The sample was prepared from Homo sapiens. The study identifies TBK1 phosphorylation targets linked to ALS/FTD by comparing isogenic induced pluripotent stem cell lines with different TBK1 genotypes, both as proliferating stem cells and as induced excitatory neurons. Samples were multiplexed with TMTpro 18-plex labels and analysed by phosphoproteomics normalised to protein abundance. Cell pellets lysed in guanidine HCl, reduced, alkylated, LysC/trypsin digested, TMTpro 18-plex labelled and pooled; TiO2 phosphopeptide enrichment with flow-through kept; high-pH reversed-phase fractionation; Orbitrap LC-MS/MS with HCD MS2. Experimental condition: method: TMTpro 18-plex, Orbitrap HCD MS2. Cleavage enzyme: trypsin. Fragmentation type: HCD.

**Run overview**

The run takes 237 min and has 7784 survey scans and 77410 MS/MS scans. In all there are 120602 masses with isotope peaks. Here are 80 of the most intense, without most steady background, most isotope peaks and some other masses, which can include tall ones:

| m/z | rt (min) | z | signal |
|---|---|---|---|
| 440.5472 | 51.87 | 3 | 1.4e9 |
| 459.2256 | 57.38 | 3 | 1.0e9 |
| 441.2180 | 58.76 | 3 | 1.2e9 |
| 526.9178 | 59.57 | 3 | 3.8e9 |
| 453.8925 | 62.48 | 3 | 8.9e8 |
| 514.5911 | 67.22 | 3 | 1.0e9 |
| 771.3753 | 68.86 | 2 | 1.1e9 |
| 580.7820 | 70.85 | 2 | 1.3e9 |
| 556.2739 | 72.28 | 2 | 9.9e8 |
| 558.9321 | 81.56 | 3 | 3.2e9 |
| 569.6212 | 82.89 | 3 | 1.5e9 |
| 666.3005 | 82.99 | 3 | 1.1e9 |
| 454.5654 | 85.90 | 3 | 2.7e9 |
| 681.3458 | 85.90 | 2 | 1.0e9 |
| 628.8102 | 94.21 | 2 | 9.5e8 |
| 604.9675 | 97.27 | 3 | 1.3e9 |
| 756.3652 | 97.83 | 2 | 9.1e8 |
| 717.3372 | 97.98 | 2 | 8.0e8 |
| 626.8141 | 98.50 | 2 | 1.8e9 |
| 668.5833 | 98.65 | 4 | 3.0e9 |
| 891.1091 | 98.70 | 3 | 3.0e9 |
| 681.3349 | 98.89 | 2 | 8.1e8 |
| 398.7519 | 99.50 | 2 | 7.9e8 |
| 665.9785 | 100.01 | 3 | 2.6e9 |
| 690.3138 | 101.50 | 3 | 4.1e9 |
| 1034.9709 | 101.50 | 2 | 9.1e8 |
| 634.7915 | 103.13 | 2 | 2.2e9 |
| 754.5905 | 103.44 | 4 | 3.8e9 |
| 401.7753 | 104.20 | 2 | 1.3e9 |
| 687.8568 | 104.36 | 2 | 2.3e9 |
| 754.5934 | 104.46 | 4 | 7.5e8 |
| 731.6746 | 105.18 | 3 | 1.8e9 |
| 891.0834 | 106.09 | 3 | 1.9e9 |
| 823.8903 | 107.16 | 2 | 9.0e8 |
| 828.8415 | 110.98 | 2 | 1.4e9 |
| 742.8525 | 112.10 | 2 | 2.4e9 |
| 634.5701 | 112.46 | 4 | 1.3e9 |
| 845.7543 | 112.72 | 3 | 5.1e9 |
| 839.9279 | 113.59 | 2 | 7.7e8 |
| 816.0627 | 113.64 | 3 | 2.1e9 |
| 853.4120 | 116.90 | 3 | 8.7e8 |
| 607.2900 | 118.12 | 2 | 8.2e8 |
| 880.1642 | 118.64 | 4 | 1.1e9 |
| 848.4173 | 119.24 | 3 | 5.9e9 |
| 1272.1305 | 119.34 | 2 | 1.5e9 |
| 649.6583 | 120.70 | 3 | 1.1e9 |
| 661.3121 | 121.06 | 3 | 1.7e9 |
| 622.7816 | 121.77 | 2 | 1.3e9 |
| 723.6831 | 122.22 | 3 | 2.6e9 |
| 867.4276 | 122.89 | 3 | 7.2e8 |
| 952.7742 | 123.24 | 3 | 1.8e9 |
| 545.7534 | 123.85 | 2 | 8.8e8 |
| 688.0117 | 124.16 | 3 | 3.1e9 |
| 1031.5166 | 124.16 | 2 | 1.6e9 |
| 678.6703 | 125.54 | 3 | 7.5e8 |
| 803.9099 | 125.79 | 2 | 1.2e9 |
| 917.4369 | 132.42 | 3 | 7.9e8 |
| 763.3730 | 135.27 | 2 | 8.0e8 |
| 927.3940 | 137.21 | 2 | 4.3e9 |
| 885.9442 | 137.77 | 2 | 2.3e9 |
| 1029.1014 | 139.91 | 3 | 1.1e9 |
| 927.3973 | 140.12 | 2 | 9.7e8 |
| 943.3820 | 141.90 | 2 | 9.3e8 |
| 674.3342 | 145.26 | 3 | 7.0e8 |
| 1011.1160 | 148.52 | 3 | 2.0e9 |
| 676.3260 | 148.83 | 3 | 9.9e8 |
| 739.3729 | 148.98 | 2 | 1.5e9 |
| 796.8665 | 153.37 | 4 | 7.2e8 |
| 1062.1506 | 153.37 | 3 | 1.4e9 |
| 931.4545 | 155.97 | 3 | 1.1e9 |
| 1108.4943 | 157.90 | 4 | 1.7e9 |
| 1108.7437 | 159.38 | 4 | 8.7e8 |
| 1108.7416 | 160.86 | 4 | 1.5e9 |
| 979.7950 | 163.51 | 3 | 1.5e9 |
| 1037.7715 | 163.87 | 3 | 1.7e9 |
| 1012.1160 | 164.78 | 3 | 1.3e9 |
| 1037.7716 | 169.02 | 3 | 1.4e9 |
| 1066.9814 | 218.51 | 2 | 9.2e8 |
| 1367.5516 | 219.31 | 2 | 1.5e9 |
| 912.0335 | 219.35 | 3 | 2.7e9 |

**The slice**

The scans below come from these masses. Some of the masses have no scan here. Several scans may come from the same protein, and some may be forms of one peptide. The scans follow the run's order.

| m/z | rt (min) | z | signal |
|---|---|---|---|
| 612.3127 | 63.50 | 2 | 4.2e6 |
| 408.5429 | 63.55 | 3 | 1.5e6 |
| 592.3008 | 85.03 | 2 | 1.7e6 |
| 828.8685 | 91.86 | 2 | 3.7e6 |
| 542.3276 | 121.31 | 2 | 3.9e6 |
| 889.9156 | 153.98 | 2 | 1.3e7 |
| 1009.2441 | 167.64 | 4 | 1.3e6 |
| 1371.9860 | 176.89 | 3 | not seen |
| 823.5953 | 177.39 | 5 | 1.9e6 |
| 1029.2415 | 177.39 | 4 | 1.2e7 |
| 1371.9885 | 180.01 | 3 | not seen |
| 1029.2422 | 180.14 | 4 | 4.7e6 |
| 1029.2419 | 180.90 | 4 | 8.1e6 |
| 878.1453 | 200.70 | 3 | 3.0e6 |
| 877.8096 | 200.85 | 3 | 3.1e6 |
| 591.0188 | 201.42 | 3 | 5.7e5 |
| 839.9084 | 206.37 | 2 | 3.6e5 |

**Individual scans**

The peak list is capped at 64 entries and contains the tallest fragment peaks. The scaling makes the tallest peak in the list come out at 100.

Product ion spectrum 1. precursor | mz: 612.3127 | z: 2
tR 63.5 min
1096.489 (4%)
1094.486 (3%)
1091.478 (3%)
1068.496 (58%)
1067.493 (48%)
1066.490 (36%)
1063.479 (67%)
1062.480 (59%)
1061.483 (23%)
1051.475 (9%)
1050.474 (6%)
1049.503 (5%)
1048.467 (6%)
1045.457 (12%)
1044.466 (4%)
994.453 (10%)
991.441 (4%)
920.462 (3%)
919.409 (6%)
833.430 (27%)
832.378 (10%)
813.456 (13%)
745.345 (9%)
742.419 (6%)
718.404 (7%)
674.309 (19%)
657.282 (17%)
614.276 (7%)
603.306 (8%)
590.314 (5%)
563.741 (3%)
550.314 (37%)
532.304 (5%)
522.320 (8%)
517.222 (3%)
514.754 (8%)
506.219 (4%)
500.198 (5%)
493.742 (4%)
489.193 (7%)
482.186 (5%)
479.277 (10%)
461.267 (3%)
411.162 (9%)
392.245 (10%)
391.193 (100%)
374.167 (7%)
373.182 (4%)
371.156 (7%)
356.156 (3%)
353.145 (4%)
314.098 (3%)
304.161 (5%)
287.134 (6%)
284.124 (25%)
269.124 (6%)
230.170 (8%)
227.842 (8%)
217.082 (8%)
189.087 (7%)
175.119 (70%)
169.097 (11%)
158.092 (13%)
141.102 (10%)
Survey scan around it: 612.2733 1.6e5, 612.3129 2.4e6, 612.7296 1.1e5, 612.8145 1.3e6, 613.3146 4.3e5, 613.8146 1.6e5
Peak assignments: 175.119 [y1 +R]; 304.161 [y2 +E]; 391.193 [y3 +S]; 506.219 [y4 +D]; 674.309 [y6 +PA]; 745.345 [y7 +A]; 832.378 [y8 +S]; 392.245 [b1 +(tmtpro)-S]; 479.277 [b2 +S]; 550.314 [b3 +A]; 718.404 [b5 +PA]; 833.430 [b6 +D]; 920.462 [b7 +S]; 1049.503 [b8 +E]; 158.092 [y1-NH3]; 287.134 [y2-NH3]; 373.182 [y3-H2O]; 374.167 [y3-NH3]; 489.193 [y4-NH3]; 657.282 [y6-NH3]; 461.267 [b2-H2O]; 532.304 [b3-H2O]; 522.320 [a3]; 603.306 [precursor-H2O++]; 141.102 [int(AP-CO)]; 169.097 [int(AP)]; 189.087 [int(SE-CO)]; 217.082 [int(SE)]; 284.124 [int(PAD)]; 371.156 [int(PADS)]; 500.198 [int(PADSE)]
Peptide: (tmtpro)-SSAPADSER
Confidence in the match: confident, 99%

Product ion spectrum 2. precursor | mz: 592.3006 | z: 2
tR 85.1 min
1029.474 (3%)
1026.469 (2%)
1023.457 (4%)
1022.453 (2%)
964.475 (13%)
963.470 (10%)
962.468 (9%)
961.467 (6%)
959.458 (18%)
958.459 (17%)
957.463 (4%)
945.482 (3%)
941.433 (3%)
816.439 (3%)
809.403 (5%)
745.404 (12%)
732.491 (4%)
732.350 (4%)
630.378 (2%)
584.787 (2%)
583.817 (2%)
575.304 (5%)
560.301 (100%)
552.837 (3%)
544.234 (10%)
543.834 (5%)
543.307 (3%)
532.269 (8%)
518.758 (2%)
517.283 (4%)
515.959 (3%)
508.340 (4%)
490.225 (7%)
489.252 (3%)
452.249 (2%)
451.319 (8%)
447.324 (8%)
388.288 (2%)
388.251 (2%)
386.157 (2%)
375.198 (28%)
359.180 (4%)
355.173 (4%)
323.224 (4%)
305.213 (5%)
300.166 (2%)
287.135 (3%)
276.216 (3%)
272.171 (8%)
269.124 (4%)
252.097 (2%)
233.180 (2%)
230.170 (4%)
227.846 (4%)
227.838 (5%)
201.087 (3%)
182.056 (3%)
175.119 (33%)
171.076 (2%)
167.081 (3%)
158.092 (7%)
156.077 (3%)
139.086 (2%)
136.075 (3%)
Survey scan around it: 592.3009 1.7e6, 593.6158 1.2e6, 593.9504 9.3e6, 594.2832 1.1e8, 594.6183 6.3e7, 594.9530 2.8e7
Peak assignments: 175.119 [y1 +R]; 375.198 [y3 +AE]; 490.225 [y4 +D]; 732.350 [y6 +IE]; 452.249 [b1 +(tmtpro)-M(ox)]; 809.403 [b4 +IED]; 158.092 [y1-NH3]; 287.135 [y2-NH3]; 630.378 [b3-CH4SO]; 745.404 [b4-CH4SO]; 816.439 [b5-CH4SO]; 945.482 [b6-CH4SO]; 560.301 [precursor-CH4SO++]; 305.213 [whole tag]
Peptide: (tmtpro)-M(ox)IEDAER
Confidence in the match: confident, 99%

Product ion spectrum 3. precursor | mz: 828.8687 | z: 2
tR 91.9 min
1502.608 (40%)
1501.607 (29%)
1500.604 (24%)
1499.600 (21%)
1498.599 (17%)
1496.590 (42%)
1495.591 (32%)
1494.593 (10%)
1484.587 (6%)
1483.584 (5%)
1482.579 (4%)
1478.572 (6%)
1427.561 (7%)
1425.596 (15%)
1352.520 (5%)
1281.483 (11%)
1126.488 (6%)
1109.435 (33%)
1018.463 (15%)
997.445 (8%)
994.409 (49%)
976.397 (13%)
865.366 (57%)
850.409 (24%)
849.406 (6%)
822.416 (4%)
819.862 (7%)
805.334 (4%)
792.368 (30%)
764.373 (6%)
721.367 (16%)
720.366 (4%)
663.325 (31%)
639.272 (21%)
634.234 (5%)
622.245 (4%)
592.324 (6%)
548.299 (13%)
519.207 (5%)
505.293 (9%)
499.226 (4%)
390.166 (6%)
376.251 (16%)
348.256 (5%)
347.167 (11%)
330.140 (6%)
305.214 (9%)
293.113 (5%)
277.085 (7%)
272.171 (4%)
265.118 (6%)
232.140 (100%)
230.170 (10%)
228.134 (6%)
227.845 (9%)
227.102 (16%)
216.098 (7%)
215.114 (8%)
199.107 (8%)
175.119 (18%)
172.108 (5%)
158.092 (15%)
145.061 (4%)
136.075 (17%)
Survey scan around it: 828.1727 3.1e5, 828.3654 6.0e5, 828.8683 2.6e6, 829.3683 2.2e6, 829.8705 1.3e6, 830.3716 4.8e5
Peak assignments: 175.119 [y1 +R]; 232.140 [y2 +G]; 347.167 [y3 +D]; 639.272 [y5 +YE]; 865.366 [y7 +PE]; 994.409 [y8 +E]; 1109.435 [y9 +D]; 1281.483 [y11 +GD]; 376.251 [b1 +(tmtpro)-A]; 548.299 [b3 +GD]; 663.325 [b4 +D]; 792.368 [b5 +E]; 1018.463 [b7 +PE]; 1425.596 [b10 +YED]; 158.092 [y1-NH3]; 215.114 [y2-NH3]; 330.140 [y3-NH3]; 622.245 [y5-NH3]; 976.397 [y8-H2O]; 348.256 [a1]; 764.373 [a5]; 819.862 [precursor-H2O++]; 199.107 [int(EP-CO)]; 227.102 [int(EP)]; 265.118 [int(EY-CO)]; 293.113 [int(EY)]; 390.166 [int(PEY)]; 519.207 [int(EPEY)]; 634.234 [int(PEYED)]; 136.075 [Y immonium]; 305.214 [whole tag]
Peptide: (tmtpro)-AGDDEPEYEDGR
Confidence in the match: confident, 99%

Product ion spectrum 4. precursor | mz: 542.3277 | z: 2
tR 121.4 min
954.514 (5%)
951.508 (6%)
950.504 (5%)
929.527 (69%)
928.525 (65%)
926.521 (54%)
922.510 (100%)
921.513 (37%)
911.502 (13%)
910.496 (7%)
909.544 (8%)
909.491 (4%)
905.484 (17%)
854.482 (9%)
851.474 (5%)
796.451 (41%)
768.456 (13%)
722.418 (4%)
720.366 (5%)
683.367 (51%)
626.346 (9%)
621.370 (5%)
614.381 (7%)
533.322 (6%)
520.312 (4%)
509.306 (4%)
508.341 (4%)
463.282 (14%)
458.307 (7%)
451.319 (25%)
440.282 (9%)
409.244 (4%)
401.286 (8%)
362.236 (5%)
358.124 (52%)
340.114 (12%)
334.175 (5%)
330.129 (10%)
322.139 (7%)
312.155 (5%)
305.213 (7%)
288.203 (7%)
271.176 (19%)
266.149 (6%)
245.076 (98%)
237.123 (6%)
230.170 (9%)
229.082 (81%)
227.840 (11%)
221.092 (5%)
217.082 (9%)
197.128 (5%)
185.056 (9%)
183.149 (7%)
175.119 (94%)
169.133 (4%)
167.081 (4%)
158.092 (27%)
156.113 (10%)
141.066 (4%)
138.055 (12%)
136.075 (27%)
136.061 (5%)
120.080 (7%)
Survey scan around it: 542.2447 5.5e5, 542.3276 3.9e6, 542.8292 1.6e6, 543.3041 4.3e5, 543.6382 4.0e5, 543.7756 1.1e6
Peak assignments: 175.119 [y1 +R]; 288.203 [y2 +L]; 401.286 [y3 +L]; 458.307 [y4 +G]; 621.370 [y5 +Y]; 722.418 [y6 +T]; 362.236 [b1 +(tmtpro)-G]; 463.282 [b2 +T]; 626.346 [b3 +Y]; 683.367 [b4 +G]; 796.451 [b5 +L]; 158.092 [y1-NH3]; 271.176 [y2-NH3]; 768.456 [a5]; 533.322 [precursor-H2O++]; 322.139 [int(TYG)]; 334.175 [int(YGL)]; 136.075 [Y immonium]; 305.213 [whole tag]
Peptide: (tmtpro)-GTYGLLR
Confidence in the match: confident, 99%

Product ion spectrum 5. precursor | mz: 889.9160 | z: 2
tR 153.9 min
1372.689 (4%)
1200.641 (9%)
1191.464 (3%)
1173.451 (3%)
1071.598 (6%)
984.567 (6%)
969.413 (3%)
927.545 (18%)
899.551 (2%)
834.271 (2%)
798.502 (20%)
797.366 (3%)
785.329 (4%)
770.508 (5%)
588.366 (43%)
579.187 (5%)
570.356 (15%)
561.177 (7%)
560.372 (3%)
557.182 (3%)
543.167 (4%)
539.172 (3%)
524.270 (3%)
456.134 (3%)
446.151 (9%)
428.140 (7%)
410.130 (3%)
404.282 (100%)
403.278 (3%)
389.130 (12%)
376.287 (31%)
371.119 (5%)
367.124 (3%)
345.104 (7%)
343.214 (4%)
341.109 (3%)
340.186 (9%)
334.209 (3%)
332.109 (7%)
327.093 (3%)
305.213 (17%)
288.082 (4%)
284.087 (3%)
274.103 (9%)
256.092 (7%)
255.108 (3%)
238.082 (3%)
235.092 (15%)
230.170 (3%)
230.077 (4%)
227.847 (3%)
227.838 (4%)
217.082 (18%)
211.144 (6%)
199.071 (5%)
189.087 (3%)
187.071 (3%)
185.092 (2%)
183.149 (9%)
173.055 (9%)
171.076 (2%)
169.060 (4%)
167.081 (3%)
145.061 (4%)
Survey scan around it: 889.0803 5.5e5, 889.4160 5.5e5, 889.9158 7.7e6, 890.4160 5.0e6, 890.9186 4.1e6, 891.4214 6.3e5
Peak assignments: 235.092 [y2 +TD]; 579.187 [y6]; 1191.464 [y12]; 404.282 [b1 +(tmtpro)-V]; 588.366 [b3 +PS]; 798.502 [b5 +PL]; 927.545 [b6 +E]; 984.567 [b7 +G]; 1071.598 [b8 +S]; 1200.641 [b9 +E]; 1372.689 [b11 +GD]; 217.082 [y2-H2O]; 332.109 [y3-H2O]; 389.130 [y4-H2O]; 561.177 [y6-H2O]; 834.271 [y9-H2O]; 1173.451 [y12-H2O]; 570.356 [b3-H2O]; 376.287 [a1]; 560.372 [a3]; 770.508 [a5]; 899.551 [a6]; 145.061 [int(GS)]; 167.081 [int(PS-H2O)]; 169.060 [int(EG-H2O)]; 173.055 [int(GD)]; 183.149 [int(PL-CO)]; 185.092 [int(PS)]; 187.071 [int(EG)]; 211.144 [int(PL)]; 230.077 [int(GDG)]; 256.092 [int(EGS-H2O)]; 274.103 [int(EGS)]; 288.082 [int(DGD)]; 340.186 [int(PLE)]; 345.104 [int(GDGD)]; 524.270 [int(PSPLE)]; 305.213 [whole tag]
Peptide: (tmtpro)-VPSPLEGSEGDGDTD
Confidence in the match: confident, 99%

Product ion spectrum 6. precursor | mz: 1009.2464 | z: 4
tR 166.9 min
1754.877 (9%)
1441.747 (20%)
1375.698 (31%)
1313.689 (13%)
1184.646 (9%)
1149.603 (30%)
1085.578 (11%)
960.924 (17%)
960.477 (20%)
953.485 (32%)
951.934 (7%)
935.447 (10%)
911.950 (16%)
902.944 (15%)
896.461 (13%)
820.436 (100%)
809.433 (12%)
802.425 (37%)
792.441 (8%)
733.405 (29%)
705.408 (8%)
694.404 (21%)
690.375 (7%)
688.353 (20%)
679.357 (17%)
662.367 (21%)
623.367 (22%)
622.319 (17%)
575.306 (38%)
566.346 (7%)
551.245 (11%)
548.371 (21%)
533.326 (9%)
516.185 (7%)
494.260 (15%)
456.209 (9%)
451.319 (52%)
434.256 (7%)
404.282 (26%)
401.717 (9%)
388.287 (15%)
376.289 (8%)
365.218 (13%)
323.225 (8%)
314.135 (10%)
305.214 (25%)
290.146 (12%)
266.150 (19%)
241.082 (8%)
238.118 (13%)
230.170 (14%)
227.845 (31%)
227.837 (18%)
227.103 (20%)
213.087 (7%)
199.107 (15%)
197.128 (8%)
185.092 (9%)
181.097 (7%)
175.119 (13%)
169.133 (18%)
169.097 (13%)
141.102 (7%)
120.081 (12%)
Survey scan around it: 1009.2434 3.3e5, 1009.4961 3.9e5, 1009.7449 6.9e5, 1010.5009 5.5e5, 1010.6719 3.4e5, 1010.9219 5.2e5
Peak assignments: 451.319 [y1 +K(tmtpro)]; 566.346 [y2 +D]; 623.367 [y3 +G]; 694.404 [y4 +A]; 809.433 [y5 +D]; 896.461 [y6 +S]; 953.485 [y7 +G]; 1149.603 [y9 +PV]; 575.306 [y9++]; 1375.698 [y11 +PE]; 688.353 [y11++]; 404.282 [b1 +(tmtpro)-V]; 533.326 [b2 +E]; 662.367 [b3 +E]; 733.405 [b4 +A]; 820.436 [b5 +S]; 1085.578 [b8 +PPA]; 1184.646 [b9 +V]; 802.425 [b5-H2O]; 376.289 [a1]; 705.408 [a4]; 792.441 [a5]; 141.102 [int(PA-CO)]; 169.097 [int(PA)]; 169.133 [int(PV-CO)]; 181.097 [int(PT-H2O)]; 185.092 [int(SP)]; 197.128 [int(PV)]; 199.107 [int(PT)]; 213.087 [int(DP)]; 227.103 [int(PE)]; 266.150 [int(PPA)]; 314.135 [int(PTD)]; 365.218 [int(PPAV)]; 456.209 [int(PVGSD)]; 305.214 [whole tag]
Peptide: (tmtpro)-VEEASPPAVQQPTDPAS(ph)PTVATTPEPVGSDAGDK(tmtpro)
Confidence in the match: possible, 55%
Close rivals: (tmtpro)-VEEASPPAVQQPTDPASPTVATT(ph)PEPVGSDAGDK(tmtpro), unlikely, 15%; (tmtpro)-VEEASPPAVQQPT(ph)DPASPTVATTPEPVGSDAGDK(tmtpro), unlikely, 5%; (tmtpro)-VEEASPPAVQQPTDPASPT(ph)VATTPEPVGSDAGDK(tmtpro), unlikely, 5%

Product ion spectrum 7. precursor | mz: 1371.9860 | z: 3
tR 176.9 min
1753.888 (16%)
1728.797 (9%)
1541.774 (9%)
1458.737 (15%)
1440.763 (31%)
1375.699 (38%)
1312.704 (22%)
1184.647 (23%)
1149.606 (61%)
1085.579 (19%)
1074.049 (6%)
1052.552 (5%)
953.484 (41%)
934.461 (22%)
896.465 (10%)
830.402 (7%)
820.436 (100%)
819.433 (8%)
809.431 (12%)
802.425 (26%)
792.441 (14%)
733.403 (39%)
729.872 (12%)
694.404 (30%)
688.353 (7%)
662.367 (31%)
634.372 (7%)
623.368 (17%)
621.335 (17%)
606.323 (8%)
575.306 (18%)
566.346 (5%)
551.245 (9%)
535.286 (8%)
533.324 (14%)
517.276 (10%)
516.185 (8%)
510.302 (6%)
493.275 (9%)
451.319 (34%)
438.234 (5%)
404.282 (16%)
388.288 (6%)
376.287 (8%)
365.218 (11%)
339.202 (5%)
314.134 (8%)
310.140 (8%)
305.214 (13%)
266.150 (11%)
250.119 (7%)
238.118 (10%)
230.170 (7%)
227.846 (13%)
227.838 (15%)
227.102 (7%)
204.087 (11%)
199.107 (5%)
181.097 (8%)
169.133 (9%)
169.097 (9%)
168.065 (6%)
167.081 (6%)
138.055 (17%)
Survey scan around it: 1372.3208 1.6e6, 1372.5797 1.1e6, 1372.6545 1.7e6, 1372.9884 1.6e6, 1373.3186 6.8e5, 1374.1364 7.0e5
Peak assignments: 451.319 [y1 +K(tmtpro)]; 566.346 [y2 +D]; 623.368 [y3 +G]; 694.404 [y4 +A]; 809.431 [y5 +D]; 896.465 [y6 +S]; 953.484 [y7 +G]; 1052.552 [y8 +V]; 1149.606 [y9 +P]; 575.306 [y9++]; 1375.699 [y11 +PE]; 688.353 [y11++]; 1728.797 [y14 +ATT(ph)]; 404.282 [b1 +(tmtpro)-V]; 533.324 [b2 +E]; 662.367 [b3 +E]; 733.403 [b4 +A]; 820.436 [b5 +S]; 1085.579 [b8 +PPA]; 1184.647 [b9 +V]; 1312.704 [b10 +Q]; 1440.763 [b11 +Q]; 1753.888 [b14 +PTD]; 1458.737 [y12-H3PO4]; 729.872 [y12-H3PO4++]; 802.425 [b5-H2O]; 376.287 [a1]; 634.372 [a3]; 792.441 [a5]; 169.097 [int(PA)]; 181.097 [int(PT-H2O)]; 199.107 [int(PT)]; 227.102 [int(PE)]; 266.150 [int(PPA)]; 314.134 [int(PTD)]; 365.218 [int(PPAV)]; 493.275 [int(PPAVQ)]; 621.335 [int(PPAVQQ)]; 305.214 [whole tag]
Peptide: (tmtpro)-VEEASPPAVQQPTDPAS(ph)PTVATT(ph)PEPVGSDAGDK(tmtpro)
Confidence in the match: probable, 85%
Close rivals: (tmtpro)-VEEASPPAVQQPTDPASPT(ph)VATT(ph)PEPVGSDAGDK(tmtpro), unlikely, 10%

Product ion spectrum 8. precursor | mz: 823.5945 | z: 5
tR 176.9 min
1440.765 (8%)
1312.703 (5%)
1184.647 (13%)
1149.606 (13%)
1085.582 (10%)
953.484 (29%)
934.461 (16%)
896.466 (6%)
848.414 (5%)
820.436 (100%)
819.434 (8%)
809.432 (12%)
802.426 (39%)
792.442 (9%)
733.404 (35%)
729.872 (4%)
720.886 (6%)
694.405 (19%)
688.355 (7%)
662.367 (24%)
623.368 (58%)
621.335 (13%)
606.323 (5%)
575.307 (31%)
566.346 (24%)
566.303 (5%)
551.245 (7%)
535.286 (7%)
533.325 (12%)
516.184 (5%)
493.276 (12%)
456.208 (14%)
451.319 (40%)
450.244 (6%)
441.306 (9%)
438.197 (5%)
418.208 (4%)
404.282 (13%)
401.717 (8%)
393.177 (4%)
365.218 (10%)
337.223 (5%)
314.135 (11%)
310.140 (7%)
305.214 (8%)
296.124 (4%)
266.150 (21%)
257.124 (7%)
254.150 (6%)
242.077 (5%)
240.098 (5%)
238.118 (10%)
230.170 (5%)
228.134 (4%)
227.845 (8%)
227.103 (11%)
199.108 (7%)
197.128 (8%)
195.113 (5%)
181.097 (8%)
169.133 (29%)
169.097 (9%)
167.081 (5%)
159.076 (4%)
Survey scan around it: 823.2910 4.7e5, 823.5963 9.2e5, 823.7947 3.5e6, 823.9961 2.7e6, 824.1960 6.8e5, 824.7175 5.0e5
The same neutral mass as scan 7, in a different charge state and at about the same time. Recurring here: scan 7's y3, y4, y5, y6, y7, y9, y9++ and y11++.
Peak assignments: 451.319 [y1 +K(tmtpro)]; 566.346 [y2 +D]; 623.368 [y3 +G]; 694.405 [y4 +A]; 809.432 [y5 +D]; 896.466 [y6 +S]; 953.484 [y7 +G]; 1149.606 [y9 +PV]; 575.307 [y9++]; 688.355 [y11++ +PE]; 404.282 [b1 +(tmtpro)-V]; 533.325 [b2 +E]; 662.367 [b3 +E]; 733.404 [b4 +A]; 820.436 [b5 +S]; 1085.582 [b8 +PPA]; 1184.647 [b9 +V]; 1312.703 [b10 +Q]; 1440.765 [b11 +Q]; 566.303 [y9-H2O++]; 729.872 [y12-H3PO4++]; 802.426 [b5-H2O]; 792.442 [a5]; 159.076 [int(AS)]; 169.097 [int(PA)]; 169.133 [int(PV-CO)]; 181.097 [int(PT-H2O)]; 195.113 [int(PP)]; 197.128 [int(PV)]; 199.108 [int(PT)]; 227.103 [int(PE)]; 228.134 [int(VQ)]; 254.150 [int(PVG)]; 257.124 [int(QQ)]; 266.150 [int(PPA)]; 296.124 [int(PTD-H2O)]; 314.135 [int(PTD)]; 365.218 [int(PPAV)]; 456.208 [int(PVGSD)]; 493.276 [int(PPAVQ)]; 621.335 [int(PPAVQQ)]; 305.214 [whole tag]
Peptide: (tmtpro)-VEEASPPAVQQPTDPAS(ph)PTVATT(ph)PEPVGSDAGDK(tmtpro)
Confidence in the match: possible, 60%
Close rivals: (tmtpro)-VEEASPPAVQQPT(ph)DPASPTVATT(ph)PEPVGSDAGDK(tmtpro), unlikely, 10%; (tmtpro)-VEEASPPAVQQPTDPASPTVAT(ph)T(ph)PEPVGSDAGDK(tmtpro), unlikely, 5%; (tmtpro)-VEEASPPAVQQPTDPASPT(ph)VATT(ph)PEPVGSDAGDK(tmtpro), unlikely, 5%

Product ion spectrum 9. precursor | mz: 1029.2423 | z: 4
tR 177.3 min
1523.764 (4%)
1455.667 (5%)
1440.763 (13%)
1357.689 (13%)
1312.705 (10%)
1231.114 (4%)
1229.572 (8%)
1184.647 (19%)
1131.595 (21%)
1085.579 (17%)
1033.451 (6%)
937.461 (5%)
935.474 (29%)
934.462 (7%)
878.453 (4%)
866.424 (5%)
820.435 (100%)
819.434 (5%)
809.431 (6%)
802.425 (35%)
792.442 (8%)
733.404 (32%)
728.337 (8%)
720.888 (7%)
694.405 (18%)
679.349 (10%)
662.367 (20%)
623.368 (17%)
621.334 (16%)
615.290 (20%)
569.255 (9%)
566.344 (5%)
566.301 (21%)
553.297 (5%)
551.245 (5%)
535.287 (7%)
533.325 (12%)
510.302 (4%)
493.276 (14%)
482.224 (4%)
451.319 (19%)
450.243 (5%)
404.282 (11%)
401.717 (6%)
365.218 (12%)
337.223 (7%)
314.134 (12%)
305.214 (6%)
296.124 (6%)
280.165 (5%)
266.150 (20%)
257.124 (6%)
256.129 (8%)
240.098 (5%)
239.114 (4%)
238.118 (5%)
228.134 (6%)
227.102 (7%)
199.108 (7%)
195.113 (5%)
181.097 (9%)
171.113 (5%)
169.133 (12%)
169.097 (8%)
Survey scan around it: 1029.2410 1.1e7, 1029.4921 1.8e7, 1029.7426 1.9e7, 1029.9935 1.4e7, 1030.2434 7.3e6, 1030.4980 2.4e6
The same neutral mass as scan 7, at another charge and at about the same time. A modification may sit on another residue here, which would move the fragments between the two sites. Shared peaks include that scan's b9, b10, b11, y1, y2, y3, y4 and y5.
Peak assignments: 451.319 [y1 +K(tmtpro)]; 566.344 [y2 +D]; 623.368 [y3 +G]; 694.405 [y4 +A]; 809.431 [y5 +D]; 1033.451 [y7 +GS(ph)]; 1229.572 [y9 +PV]; 615.290 [y9++]; 1455.667 [y11 +PE]; 728.337 [y11++]; 404.282 [b1 +(tmtpro)-V]; 533.325 [b2 +E]; 662.367 [b3 +E]; 733.404 [b4 +A]; 820.435 [b5 +S]; 1085.579 [b8 +PPA]; 1184.647 [b9 +V]; 1312.705 [b10 +Q]; 1440.763 [b11 +Q]; 878.453 [y6-H3PO4]; 935.474 [y7-H3PO4]; 1131.595 [y9-H3PO4]; 566.301 [y9-H3PO4++]; 1357.689 [y11-H3PO4]; 679.349 [y11-H3PO4++]; 802.425 [b5-H2O]; 792.442 [a5]; 169.097 [int(PA)]; 171.113 [int(AV)]; 181.097 [int(PT-H2O)]; 195.113 [int(PP)]; 199.108 [int(PT)]; 227.102 [int(PE)]; 228.134 [int(VQ)]; 238.118 [int(ASP-H2O)]; 256.129 [int(ASP)]; 257.124 [int(QQ)]; 266.150 [int(PPA)]; 296.124 [int(PTD-H2O)]; 314.134 [int(PTD)]; 365.218 [int(PPAV)]; 482.224 [int(PTDPA)]; 493.276 [int(PPAVQ)]; 621.334 [int(PPAVQQ)]; 305.214 [whole tag]
Peptide: (tmtpro)-VEEASPPAVQQPTDPAS(ph)PTVATTPEPVGS(ph)DAGDK(tmtpro)
Confidence in the match: possible, 60%
Close rivals: (tmtpro)-VEEASPPAVQQPTDPASPTVATT(ph)PEPVGS(ph)DAGDK(tmtpro), unlikely, 20%; (tmtpro)-VEEASPPAVQQPTDPASPT(ph)VATTPEPVGS(ph)DAGDK(tmtpro), unlikely, 5%; (tmtpro)-VEEASPPAVQQPT(ph)DPASPTVATTPEPVGS(ph)DAGDK(tmtpro), unlikely, 5%

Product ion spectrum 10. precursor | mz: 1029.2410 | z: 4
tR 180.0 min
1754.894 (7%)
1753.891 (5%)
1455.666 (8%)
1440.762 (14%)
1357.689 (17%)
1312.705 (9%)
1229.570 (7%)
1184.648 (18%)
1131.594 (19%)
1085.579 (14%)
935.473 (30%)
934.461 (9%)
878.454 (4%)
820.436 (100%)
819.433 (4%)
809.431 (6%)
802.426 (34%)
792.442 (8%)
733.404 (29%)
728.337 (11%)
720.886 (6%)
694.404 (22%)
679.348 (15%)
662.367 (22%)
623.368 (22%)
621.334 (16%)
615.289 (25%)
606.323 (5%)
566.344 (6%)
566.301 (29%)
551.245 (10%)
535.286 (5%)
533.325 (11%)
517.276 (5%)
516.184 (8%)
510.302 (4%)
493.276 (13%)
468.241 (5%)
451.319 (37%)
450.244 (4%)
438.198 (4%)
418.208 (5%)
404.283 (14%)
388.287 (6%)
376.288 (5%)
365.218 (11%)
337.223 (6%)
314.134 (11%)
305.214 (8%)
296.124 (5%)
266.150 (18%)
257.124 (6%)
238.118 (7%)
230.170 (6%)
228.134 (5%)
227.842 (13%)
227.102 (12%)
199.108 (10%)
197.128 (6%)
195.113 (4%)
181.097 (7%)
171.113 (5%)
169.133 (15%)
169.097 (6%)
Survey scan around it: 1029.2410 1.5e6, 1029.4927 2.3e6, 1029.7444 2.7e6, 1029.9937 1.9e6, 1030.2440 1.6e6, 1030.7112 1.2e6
Same neutral mass as scan 7, in a different charge state, but 3 min later. A modification may sit on another residue here, which would move the fragments between the two sites. Shared peaks include scan 7's b10, b11, b14, y1, y2, y3, y4 and y5.
Peak assignments: 451.319 [y1 +K(tmtpro)]; 566.344 [y2 +D]; 623.368 [y3 +G]; 694.404 [y4 +A]; 809.431 [y5 +D]; 1229.570 [y9]; 615.289 [y9++]; 1455.666 [y11 +PE]; 728.337 [y11++]; 404.283 [b1 +(tmtpro)-V]; 533.325 [b2 +E]; 662.367 [b3 +E]; 733.404 [b4 +A]; 820.436 [b5 +S]; 1085.579 [b8 +PPA]; 1184.648 [b9 +V]; 1312.705 [b10 +Q]; 1440.762 [b11 +Q]; 1753.891 [b14 +PTD]; 878.454 [y6-H3PO4]; 935.473 [y7-H3PO4]; 468.241 [y7-H3PO4++]; 1131.594 [y9-H3PO4]; 566.301 [y9-H3PO4++]; 1357.689 [y11-H3PO4]; 679.348 [y11-H3PO4++]; 802.426 [b5-H2O]; 376.288 [a1]; 792.442 [a5]; 169.097 [int(PA)]; 169.133 [int(PV-CO)]; 171.113 [int(AV)]; 181.097 [int(PT-H2O)]; 195.113 [int(PP)]; 197.128 [int(PV)]; 199.108 [int(PT)]; 227.102 [int(PE)]; 228.134 [int(VQ)]; 257.124 [int(QQ)]; 266.150 [int(PPA)]; 296.124 [int(PTD-H2O)]; 314.134 [int(PTD)]; 365.218 [int(PPAV)]; 493.276 [int(PPAVQ)]; 621.334 [int(PPAVQQ)]; 305.214 [whole tag]; 1754.894 [b14 iso1]
Peptide: (tmtpro)-VEEASPPAVQQPTDPAS(ph)PTVATTPEPVGS(ph)DAGDK(tmtpro)
Confidence in the match: likely, 65%
Close rivals: (tmtpro)-VEEASPPAVQQPTDPASPTVATT(ph)PEPVGS(ph)DAGDK(tmtpro), unlikely, 15%; (tmtpro)-VEEASPPAVQQPTDPASPT(ph)VATTPEPVGS(ph)DAGDK(tmtpro), unlikely, 10%; (tmtpro)-VEEASPPAVQQPTDPASPTVAT(ph)TPEPVGS(ph)DAGDK(tmtpro), unlikely, 5%

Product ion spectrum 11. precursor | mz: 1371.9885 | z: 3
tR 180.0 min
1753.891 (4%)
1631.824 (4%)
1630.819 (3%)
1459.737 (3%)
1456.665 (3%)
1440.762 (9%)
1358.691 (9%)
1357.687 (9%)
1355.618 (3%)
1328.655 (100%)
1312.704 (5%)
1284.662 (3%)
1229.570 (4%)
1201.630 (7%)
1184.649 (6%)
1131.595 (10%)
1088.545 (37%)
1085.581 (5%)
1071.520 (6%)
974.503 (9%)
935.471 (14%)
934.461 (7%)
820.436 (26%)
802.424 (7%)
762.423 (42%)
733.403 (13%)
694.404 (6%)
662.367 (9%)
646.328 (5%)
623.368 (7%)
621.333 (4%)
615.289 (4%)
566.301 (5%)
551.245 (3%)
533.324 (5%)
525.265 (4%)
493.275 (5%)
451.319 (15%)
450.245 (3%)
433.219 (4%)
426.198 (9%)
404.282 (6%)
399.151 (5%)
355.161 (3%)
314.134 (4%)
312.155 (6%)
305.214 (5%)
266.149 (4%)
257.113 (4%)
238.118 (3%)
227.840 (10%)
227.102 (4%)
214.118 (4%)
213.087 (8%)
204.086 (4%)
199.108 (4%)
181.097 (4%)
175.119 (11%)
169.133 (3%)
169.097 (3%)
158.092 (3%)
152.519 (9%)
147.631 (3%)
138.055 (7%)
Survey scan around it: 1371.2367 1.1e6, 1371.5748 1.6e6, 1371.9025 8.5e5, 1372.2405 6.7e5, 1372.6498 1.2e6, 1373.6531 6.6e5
Same precursor as scan 7, but 3 min later. A modification may sit on another residue here, which would move the fragments between the two sites. Recurring here: that scan's b8, b9, b10, b11, b14, y1, y3 and y4.
Peak assignments: 451.319 [y1 +K(tmtpro)]; 623.368 [y3 +GD]; 694.404 [y4 +A]; 1229.570 [y9]; 615.289 [y9++]; 404.282 [b1 +(tmtpro)-V]; 533.324 [b2 +E]; 662.367 [b3 +E]; 733.403 [b4 +A]; 820.436 [b5 +S]; 1085.581 [b8 +PPA]; 1184.649 [b9 +V]; 1312.704 [b10 +Q]; 1440.762 [b11 +Q]; 1753.891 [b14 +PTD]; 935.471 [y7-H3PO4]; 1131.595 [y9-H3PO4]; 566.301 [y9-H3PO4++]; 1357.687 [y11-H3PO4]; 1630.819 [y14-H3PO4]; 802.424 [b5-H2O]; 266.149 [int(PPA)]; 314.134 [int(PTD)]; 493.275 [int(PPAVQ)]; 621.333 [int(PPAVQQ)]; 305.214 [whole tag]; 1358.691 [y11-H3PO4 iso1]; 1631.824 [y14-H3PO4 iso1]
Peptide: (tmtpro)-VEEASPPAVQQPTDPAS(ph)PTVATTPEPVGS(ph)DAGDK(tmtpro)
Confidence in the match: likely, 80%
Close rivals: (tmtpro)-VEEASPPAVQQPTDPASPTVATT(ph)PEPVGS(ph)DAGDK(tmtpro), unlikely, 10%; (tmtpro)-VEEASPPAVQQPTDPASPT(ph)VATTPEPVGS(ph)DAGDK(tmtpro), unlikely, 5%

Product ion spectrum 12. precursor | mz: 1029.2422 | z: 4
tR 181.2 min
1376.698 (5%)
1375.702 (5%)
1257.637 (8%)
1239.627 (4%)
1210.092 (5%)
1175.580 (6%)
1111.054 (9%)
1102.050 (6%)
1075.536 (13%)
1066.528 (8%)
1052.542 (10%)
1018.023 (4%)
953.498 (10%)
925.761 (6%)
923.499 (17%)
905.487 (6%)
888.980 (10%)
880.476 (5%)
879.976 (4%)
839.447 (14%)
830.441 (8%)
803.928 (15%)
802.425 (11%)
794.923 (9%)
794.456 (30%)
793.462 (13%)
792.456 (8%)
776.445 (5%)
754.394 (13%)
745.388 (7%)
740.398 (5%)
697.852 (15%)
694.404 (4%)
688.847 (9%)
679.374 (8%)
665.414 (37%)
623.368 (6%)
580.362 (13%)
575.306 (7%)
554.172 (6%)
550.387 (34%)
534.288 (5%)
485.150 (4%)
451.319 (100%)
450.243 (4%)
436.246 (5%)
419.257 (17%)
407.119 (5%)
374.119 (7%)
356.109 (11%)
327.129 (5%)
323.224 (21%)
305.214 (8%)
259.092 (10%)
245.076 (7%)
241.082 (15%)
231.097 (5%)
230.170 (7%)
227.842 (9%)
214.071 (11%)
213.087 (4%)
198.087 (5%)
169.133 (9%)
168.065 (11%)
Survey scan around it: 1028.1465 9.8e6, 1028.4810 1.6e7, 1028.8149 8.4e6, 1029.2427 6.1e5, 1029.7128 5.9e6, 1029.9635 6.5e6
Same neutral mass as scan 7, at another charge, but 4 min later. A modification may sit on another residue here, which would move the fragments between the two sites. The peaks in common include that scan's y1, y3, y4, y9++ and y11.
Peak assignments: 451.319 [y1 +K(tmtpro)]; 623.368 [y3 +GD]; 694.404 [y4 +A]; 575.306 [y9++]; 1375.702 [y11 +PE]; 802.425 [b5-H3PO4]; 305.214 [whole tag]; 1376.698 [y11 iso1]
Peptide: (tmtpro)-VEEAS(ph)PPAVQQPTDPAS(ph)PTVATTPEPVGSDAGDK(tmtpro)
Confidence in the match: possible, 55%
Close rivals: (tmtpro)-VEEAS(ph)PPAVQQPTDPASPTVATT(ph)PEPVGSDAGDK(tmtpro), unlikely, 15%; (tmtpro)-VEEAS(ph)PPAVQQPT(ph)DPASPTVATTPEPVGSDAGDK(tmtpro), unlikely, 5%; (tmtpro)-VEEAS(ph)PPAVQQPTDPASPT(ph)VATTPEPVGSDAGDK(tmtpro), unlikely, 5%

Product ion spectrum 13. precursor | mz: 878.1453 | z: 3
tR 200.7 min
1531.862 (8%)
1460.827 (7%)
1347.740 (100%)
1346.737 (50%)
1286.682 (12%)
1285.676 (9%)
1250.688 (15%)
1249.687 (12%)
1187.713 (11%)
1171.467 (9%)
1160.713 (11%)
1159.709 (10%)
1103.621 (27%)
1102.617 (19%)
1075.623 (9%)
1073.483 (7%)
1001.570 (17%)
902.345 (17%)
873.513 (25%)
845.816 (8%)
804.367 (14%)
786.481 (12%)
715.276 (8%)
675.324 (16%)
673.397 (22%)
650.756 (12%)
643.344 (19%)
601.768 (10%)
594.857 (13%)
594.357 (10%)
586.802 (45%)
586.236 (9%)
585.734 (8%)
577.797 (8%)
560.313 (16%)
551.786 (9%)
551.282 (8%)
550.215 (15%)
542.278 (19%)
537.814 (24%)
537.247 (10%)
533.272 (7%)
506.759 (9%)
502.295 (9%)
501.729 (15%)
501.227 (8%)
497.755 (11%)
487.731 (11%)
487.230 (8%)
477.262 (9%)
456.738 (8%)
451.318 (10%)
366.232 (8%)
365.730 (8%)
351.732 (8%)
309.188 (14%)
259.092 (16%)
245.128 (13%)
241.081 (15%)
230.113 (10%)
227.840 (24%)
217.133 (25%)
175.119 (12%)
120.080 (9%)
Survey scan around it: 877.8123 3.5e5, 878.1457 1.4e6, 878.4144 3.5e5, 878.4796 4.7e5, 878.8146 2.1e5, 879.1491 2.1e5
Peak assignments: 175.119 [y1 +R]; 560.313 [y5]; 673.397 [y6 +L]; 786.481 [y7 +I]; 873.513 [y8 +S]; 1001.570 [y9 +Q]; 1102.617 [y10 +T]; 1249.687 [y11 +F]; 1346.737 [y12 +P]; 551.282 [b7++]; 586.802 [b8++ +A]; 1285.676 [b9 +L]; 643.344 [b9++]; 309.188 [b3-H3PO4++]; 365.730 [b4-H3PO4++]; 506.759 [b6-H2O++]; 502.295 [b7-H3PO4++]; 542.278 [b7-H2O++]; 537.814 [b8-H3PO4++]; 577.797 [b8-H2O++]; 1187.713 [b9-H3PO4]; 594.357 [b9-H3PO4++]; 217.133 [int(PF-CO)]; 230.113 [int(TQ)]; 245.128 [int(PF)]; 120.080 [F immonium]; 366.232 [b4-H3PO4++ iso1]; 551.786 [b7++ iso1]; 594.857 [b9-H3PO4++ iso1]; 1103.621 [y10 iso1]; 1250.688 [y11 iso1]; 1286.682 [b9 iso1]; 1347.740 [y12 iso1]
Peptide: (tmtpro)-RSS(ph)LTTAALPFTQSILTQVGR picked at isotope +1
Confidence in the match: possible, 55%
Close rivals: (tmtpro)-RS(ph)SLTTAALPFTQSILTQVGR picked at isotope +1, possible, 40%

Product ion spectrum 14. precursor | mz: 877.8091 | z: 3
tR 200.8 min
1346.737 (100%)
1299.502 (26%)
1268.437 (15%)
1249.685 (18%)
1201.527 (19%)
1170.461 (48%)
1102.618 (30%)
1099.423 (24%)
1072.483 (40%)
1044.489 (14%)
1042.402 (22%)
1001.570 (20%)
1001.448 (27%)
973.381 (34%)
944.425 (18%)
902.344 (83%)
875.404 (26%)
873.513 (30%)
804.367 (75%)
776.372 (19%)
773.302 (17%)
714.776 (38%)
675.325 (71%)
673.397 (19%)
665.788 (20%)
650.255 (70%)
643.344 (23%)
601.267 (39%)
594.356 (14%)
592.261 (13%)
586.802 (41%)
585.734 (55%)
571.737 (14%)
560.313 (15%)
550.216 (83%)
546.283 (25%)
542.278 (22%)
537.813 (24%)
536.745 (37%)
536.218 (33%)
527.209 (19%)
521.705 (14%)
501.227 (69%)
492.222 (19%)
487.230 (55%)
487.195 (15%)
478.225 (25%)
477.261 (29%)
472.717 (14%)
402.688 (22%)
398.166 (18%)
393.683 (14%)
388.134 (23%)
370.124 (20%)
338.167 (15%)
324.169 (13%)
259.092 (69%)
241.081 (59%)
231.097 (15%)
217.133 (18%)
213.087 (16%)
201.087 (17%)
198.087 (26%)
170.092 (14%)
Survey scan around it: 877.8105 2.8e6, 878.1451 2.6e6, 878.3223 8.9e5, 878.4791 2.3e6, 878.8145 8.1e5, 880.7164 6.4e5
Peak assignments: 560.313 [y5]; 673.397 [y6 +L]; 873.513 [y8 +SI]; 1001.570 [y9 +Q]; 1102.618 [y10 +T]; 1249.685 [y11 +F]; 1346.737 [y12 +P]; 586.802 [b8++]; 643.344 [b9++ +L]; 542.278 [b7-H2O++]; 537.813 [b8-H3PO4++]; 594.356 [b9-H3PO4++]
Peptide: (tmtpro)-RSSLT(ph)TAALPFTQSILTQVGR
Confidence in the match: unlikely, 30%
Close rivals: (tmtpro)-RSSLTT(ph)AALPFTQSILTQVGR, unlikely, 30%; (tmtpro)-RSS(ph)LTTAALPFTQSILTQVGR, unlikely, 15%; (tmtpro)-RS(ph)SLTTAALPFTQSILTQVGR, unlikely, 10%

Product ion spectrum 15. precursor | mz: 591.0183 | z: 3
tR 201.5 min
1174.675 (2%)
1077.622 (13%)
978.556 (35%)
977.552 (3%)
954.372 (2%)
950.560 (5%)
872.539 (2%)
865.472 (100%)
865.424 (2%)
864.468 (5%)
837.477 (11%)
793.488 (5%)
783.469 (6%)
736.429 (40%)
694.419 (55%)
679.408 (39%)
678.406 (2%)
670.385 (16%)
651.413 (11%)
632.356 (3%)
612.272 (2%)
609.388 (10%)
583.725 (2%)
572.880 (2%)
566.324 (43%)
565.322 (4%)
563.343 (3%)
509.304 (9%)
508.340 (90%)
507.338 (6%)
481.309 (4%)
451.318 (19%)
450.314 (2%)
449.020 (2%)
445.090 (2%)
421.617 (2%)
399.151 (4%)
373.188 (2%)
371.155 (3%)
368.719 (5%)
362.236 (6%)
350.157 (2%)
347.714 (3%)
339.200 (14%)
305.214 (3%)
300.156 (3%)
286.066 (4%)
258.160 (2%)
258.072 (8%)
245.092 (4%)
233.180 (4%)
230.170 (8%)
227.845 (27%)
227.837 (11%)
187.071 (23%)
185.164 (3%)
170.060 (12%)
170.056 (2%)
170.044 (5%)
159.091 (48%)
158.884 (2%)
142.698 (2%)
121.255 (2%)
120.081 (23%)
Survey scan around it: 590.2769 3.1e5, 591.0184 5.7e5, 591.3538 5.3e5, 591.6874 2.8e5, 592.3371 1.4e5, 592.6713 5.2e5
Peak assignments: 451.318 [y1 +K(tmtpro)]; 508.340 [y2 +G]; 694.419 [y3 +W]; 347.714 [y3++]; 793.488 [y4 +V]; 362.236 [b1 +(tmtpro)-G]; 509.304 [b2 +F]; 566.324 [b3 +G]; 679.408 [b4 +I]; 736.429 [b5 +G]; 865.472 [b6 +E]; 978.556 [b7 +L]; 1077.622 [b8 +V]; 339.200 [y3-NH3++]; 481.309 [a2]; 651.413 [a4]; 837.477 [a6]; 950.560 [a7]; 187.071 [int(GE)]; 300.156 [int(IGE)]; 120.081 [F immonium]; 159.091 [W immonium]; 305.214 [whole tag]
Peptide: (tmtpro)-GFGIGELVWGK(tmtpro)
Confidence in the match: confident, 99%

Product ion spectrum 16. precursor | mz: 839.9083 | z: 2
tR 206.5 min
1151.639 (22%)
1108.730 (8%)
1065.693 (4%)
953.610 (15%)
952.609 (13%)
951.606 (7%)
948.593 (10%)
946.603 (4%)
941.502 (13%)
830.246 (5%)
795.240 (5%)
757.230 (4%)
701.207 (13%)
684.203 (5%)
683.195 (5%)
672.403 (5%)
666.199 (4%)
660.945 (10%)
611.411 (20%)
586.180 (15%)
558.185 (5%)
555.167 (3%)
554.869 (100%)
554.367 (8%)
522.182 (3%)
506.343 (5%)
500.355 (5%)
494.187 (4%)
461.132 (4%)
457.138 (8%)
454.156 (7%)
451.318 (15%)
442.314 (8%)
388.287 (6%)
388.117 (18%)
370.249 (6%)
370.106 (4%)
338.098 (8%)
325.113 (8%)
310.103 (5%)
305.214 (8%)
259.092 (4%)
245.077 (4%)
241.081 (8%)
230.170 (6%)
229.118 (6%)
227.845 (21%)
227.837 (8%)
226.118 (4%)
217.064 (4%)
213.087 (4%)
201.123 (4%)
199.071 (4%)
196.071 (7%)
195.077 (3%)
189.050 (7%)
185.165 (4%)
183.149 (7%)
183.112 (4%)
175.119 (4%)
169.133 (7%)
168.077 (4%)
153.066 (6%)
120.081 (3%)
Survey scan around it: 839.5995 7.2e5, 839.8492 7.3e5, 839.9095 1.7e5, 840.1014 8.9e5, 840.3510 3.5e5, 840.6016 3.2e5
Peak assignments: no assignments
Peptide: not identified

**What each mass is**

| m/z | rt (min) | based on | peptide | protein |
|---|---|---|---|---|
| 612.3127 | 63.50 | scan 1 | (tmtpro)-SSAPADSER | GPATCH8 |
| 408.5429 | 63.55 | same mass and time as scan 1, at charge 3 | (tmtpro)-SSAPADSER | GPATCH8 |
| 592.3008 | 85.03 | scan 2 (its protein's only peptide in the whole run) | (tmtpro)-M(ox)IEDAER | CBS (rests on one peptide) |
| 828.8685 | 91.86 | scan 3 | (tmtpro)-AGDDEPEYEDGR | DNMT3A |
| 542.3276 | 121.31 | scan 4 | (tmtpro)-GTYGLLR | DNMT3A |
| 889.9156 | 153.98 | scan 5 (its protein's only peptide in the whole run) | (tmtpro)-VPSPLEGSEGDGDTD | PUS1 (rests on one peptide) |
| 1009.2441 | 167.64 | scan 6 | (tmtpro)-VEEASPPAVQQPTDPAS(ph)PTVATTPEPVGSDAGDK(tmtpro) (site uncertain) | DNMT3A |
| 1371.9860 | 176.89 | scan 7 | (tmtpro)-VEEASPPAVQQPTDPAS(ph)PTVATT(ph)PEPVGSDAGDK(tmtpro) (site uncertain) | DNMT3A |
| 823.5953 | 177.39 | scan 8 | (tmtpro)-VEEASPPAVQQPTDPAS(ph)PTVATT(ph)PEPVGSDAGDK(tmtpro) (site uncertain) | DNMT3A |
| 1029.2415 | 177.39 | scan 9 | (tmtpro)-VEEASPPAVQQPTDPAS(ph)PTVATTPEPVGS(ph)DAGDK(tmtpro) (site uncertain) | DNMT3A |
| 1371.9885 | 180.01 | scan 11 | (tmtpro)-VEEASPPAVQQPTDPAS(ph)PTVATTPEPVGS(ph)DAGDK(tmtpro) (site uncertain) | DNMT3A |
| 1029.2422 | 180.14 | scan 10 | (tmtpro)-VEEASPPAVQQPTDPAS(ph)PTVATTPEPVGS(ph)DAGDK(tmtpro) (site uncertain) | DNMT3A |
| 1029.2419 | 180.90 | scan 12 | (tmtpro)-VEEAS(ph)PPAVQQPTDPAS(ph)PTVATTPEPVGSDAGDK(tmtpro) (site uncertain) | DNMT3A |
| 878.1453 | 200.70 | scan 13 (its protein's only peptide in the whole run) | (tmtpro)-RSS(ph)LTTAALPFTQSILTQVGR picked at isotope +1 (site uncertain) | TBC1D25 (rests on one peptide) |
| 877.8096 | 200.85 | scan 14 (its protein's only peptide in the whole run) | (tmtpro)-RSSLT(ph)TAALPFTQSILTQVGR (site uncertain) | TBC1D25 (rests on one peptide) |
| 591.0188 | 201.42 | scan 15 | (tmtpro)-GFGIGELVWGK(tmtpro) | DNMT3A |
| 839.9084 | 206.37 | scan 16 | not assigned | - |

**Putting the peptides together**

- Scans 3, 4, 6, 7, 8, 9, 10, 11, 12 and 15: 4 peptides of DNA (cytosine-5)-methyltransferase 3A (DNMT3A, Q9Y6K1). These scans cover residues 239-272, 277-299 and 590-596 of its 912 residues.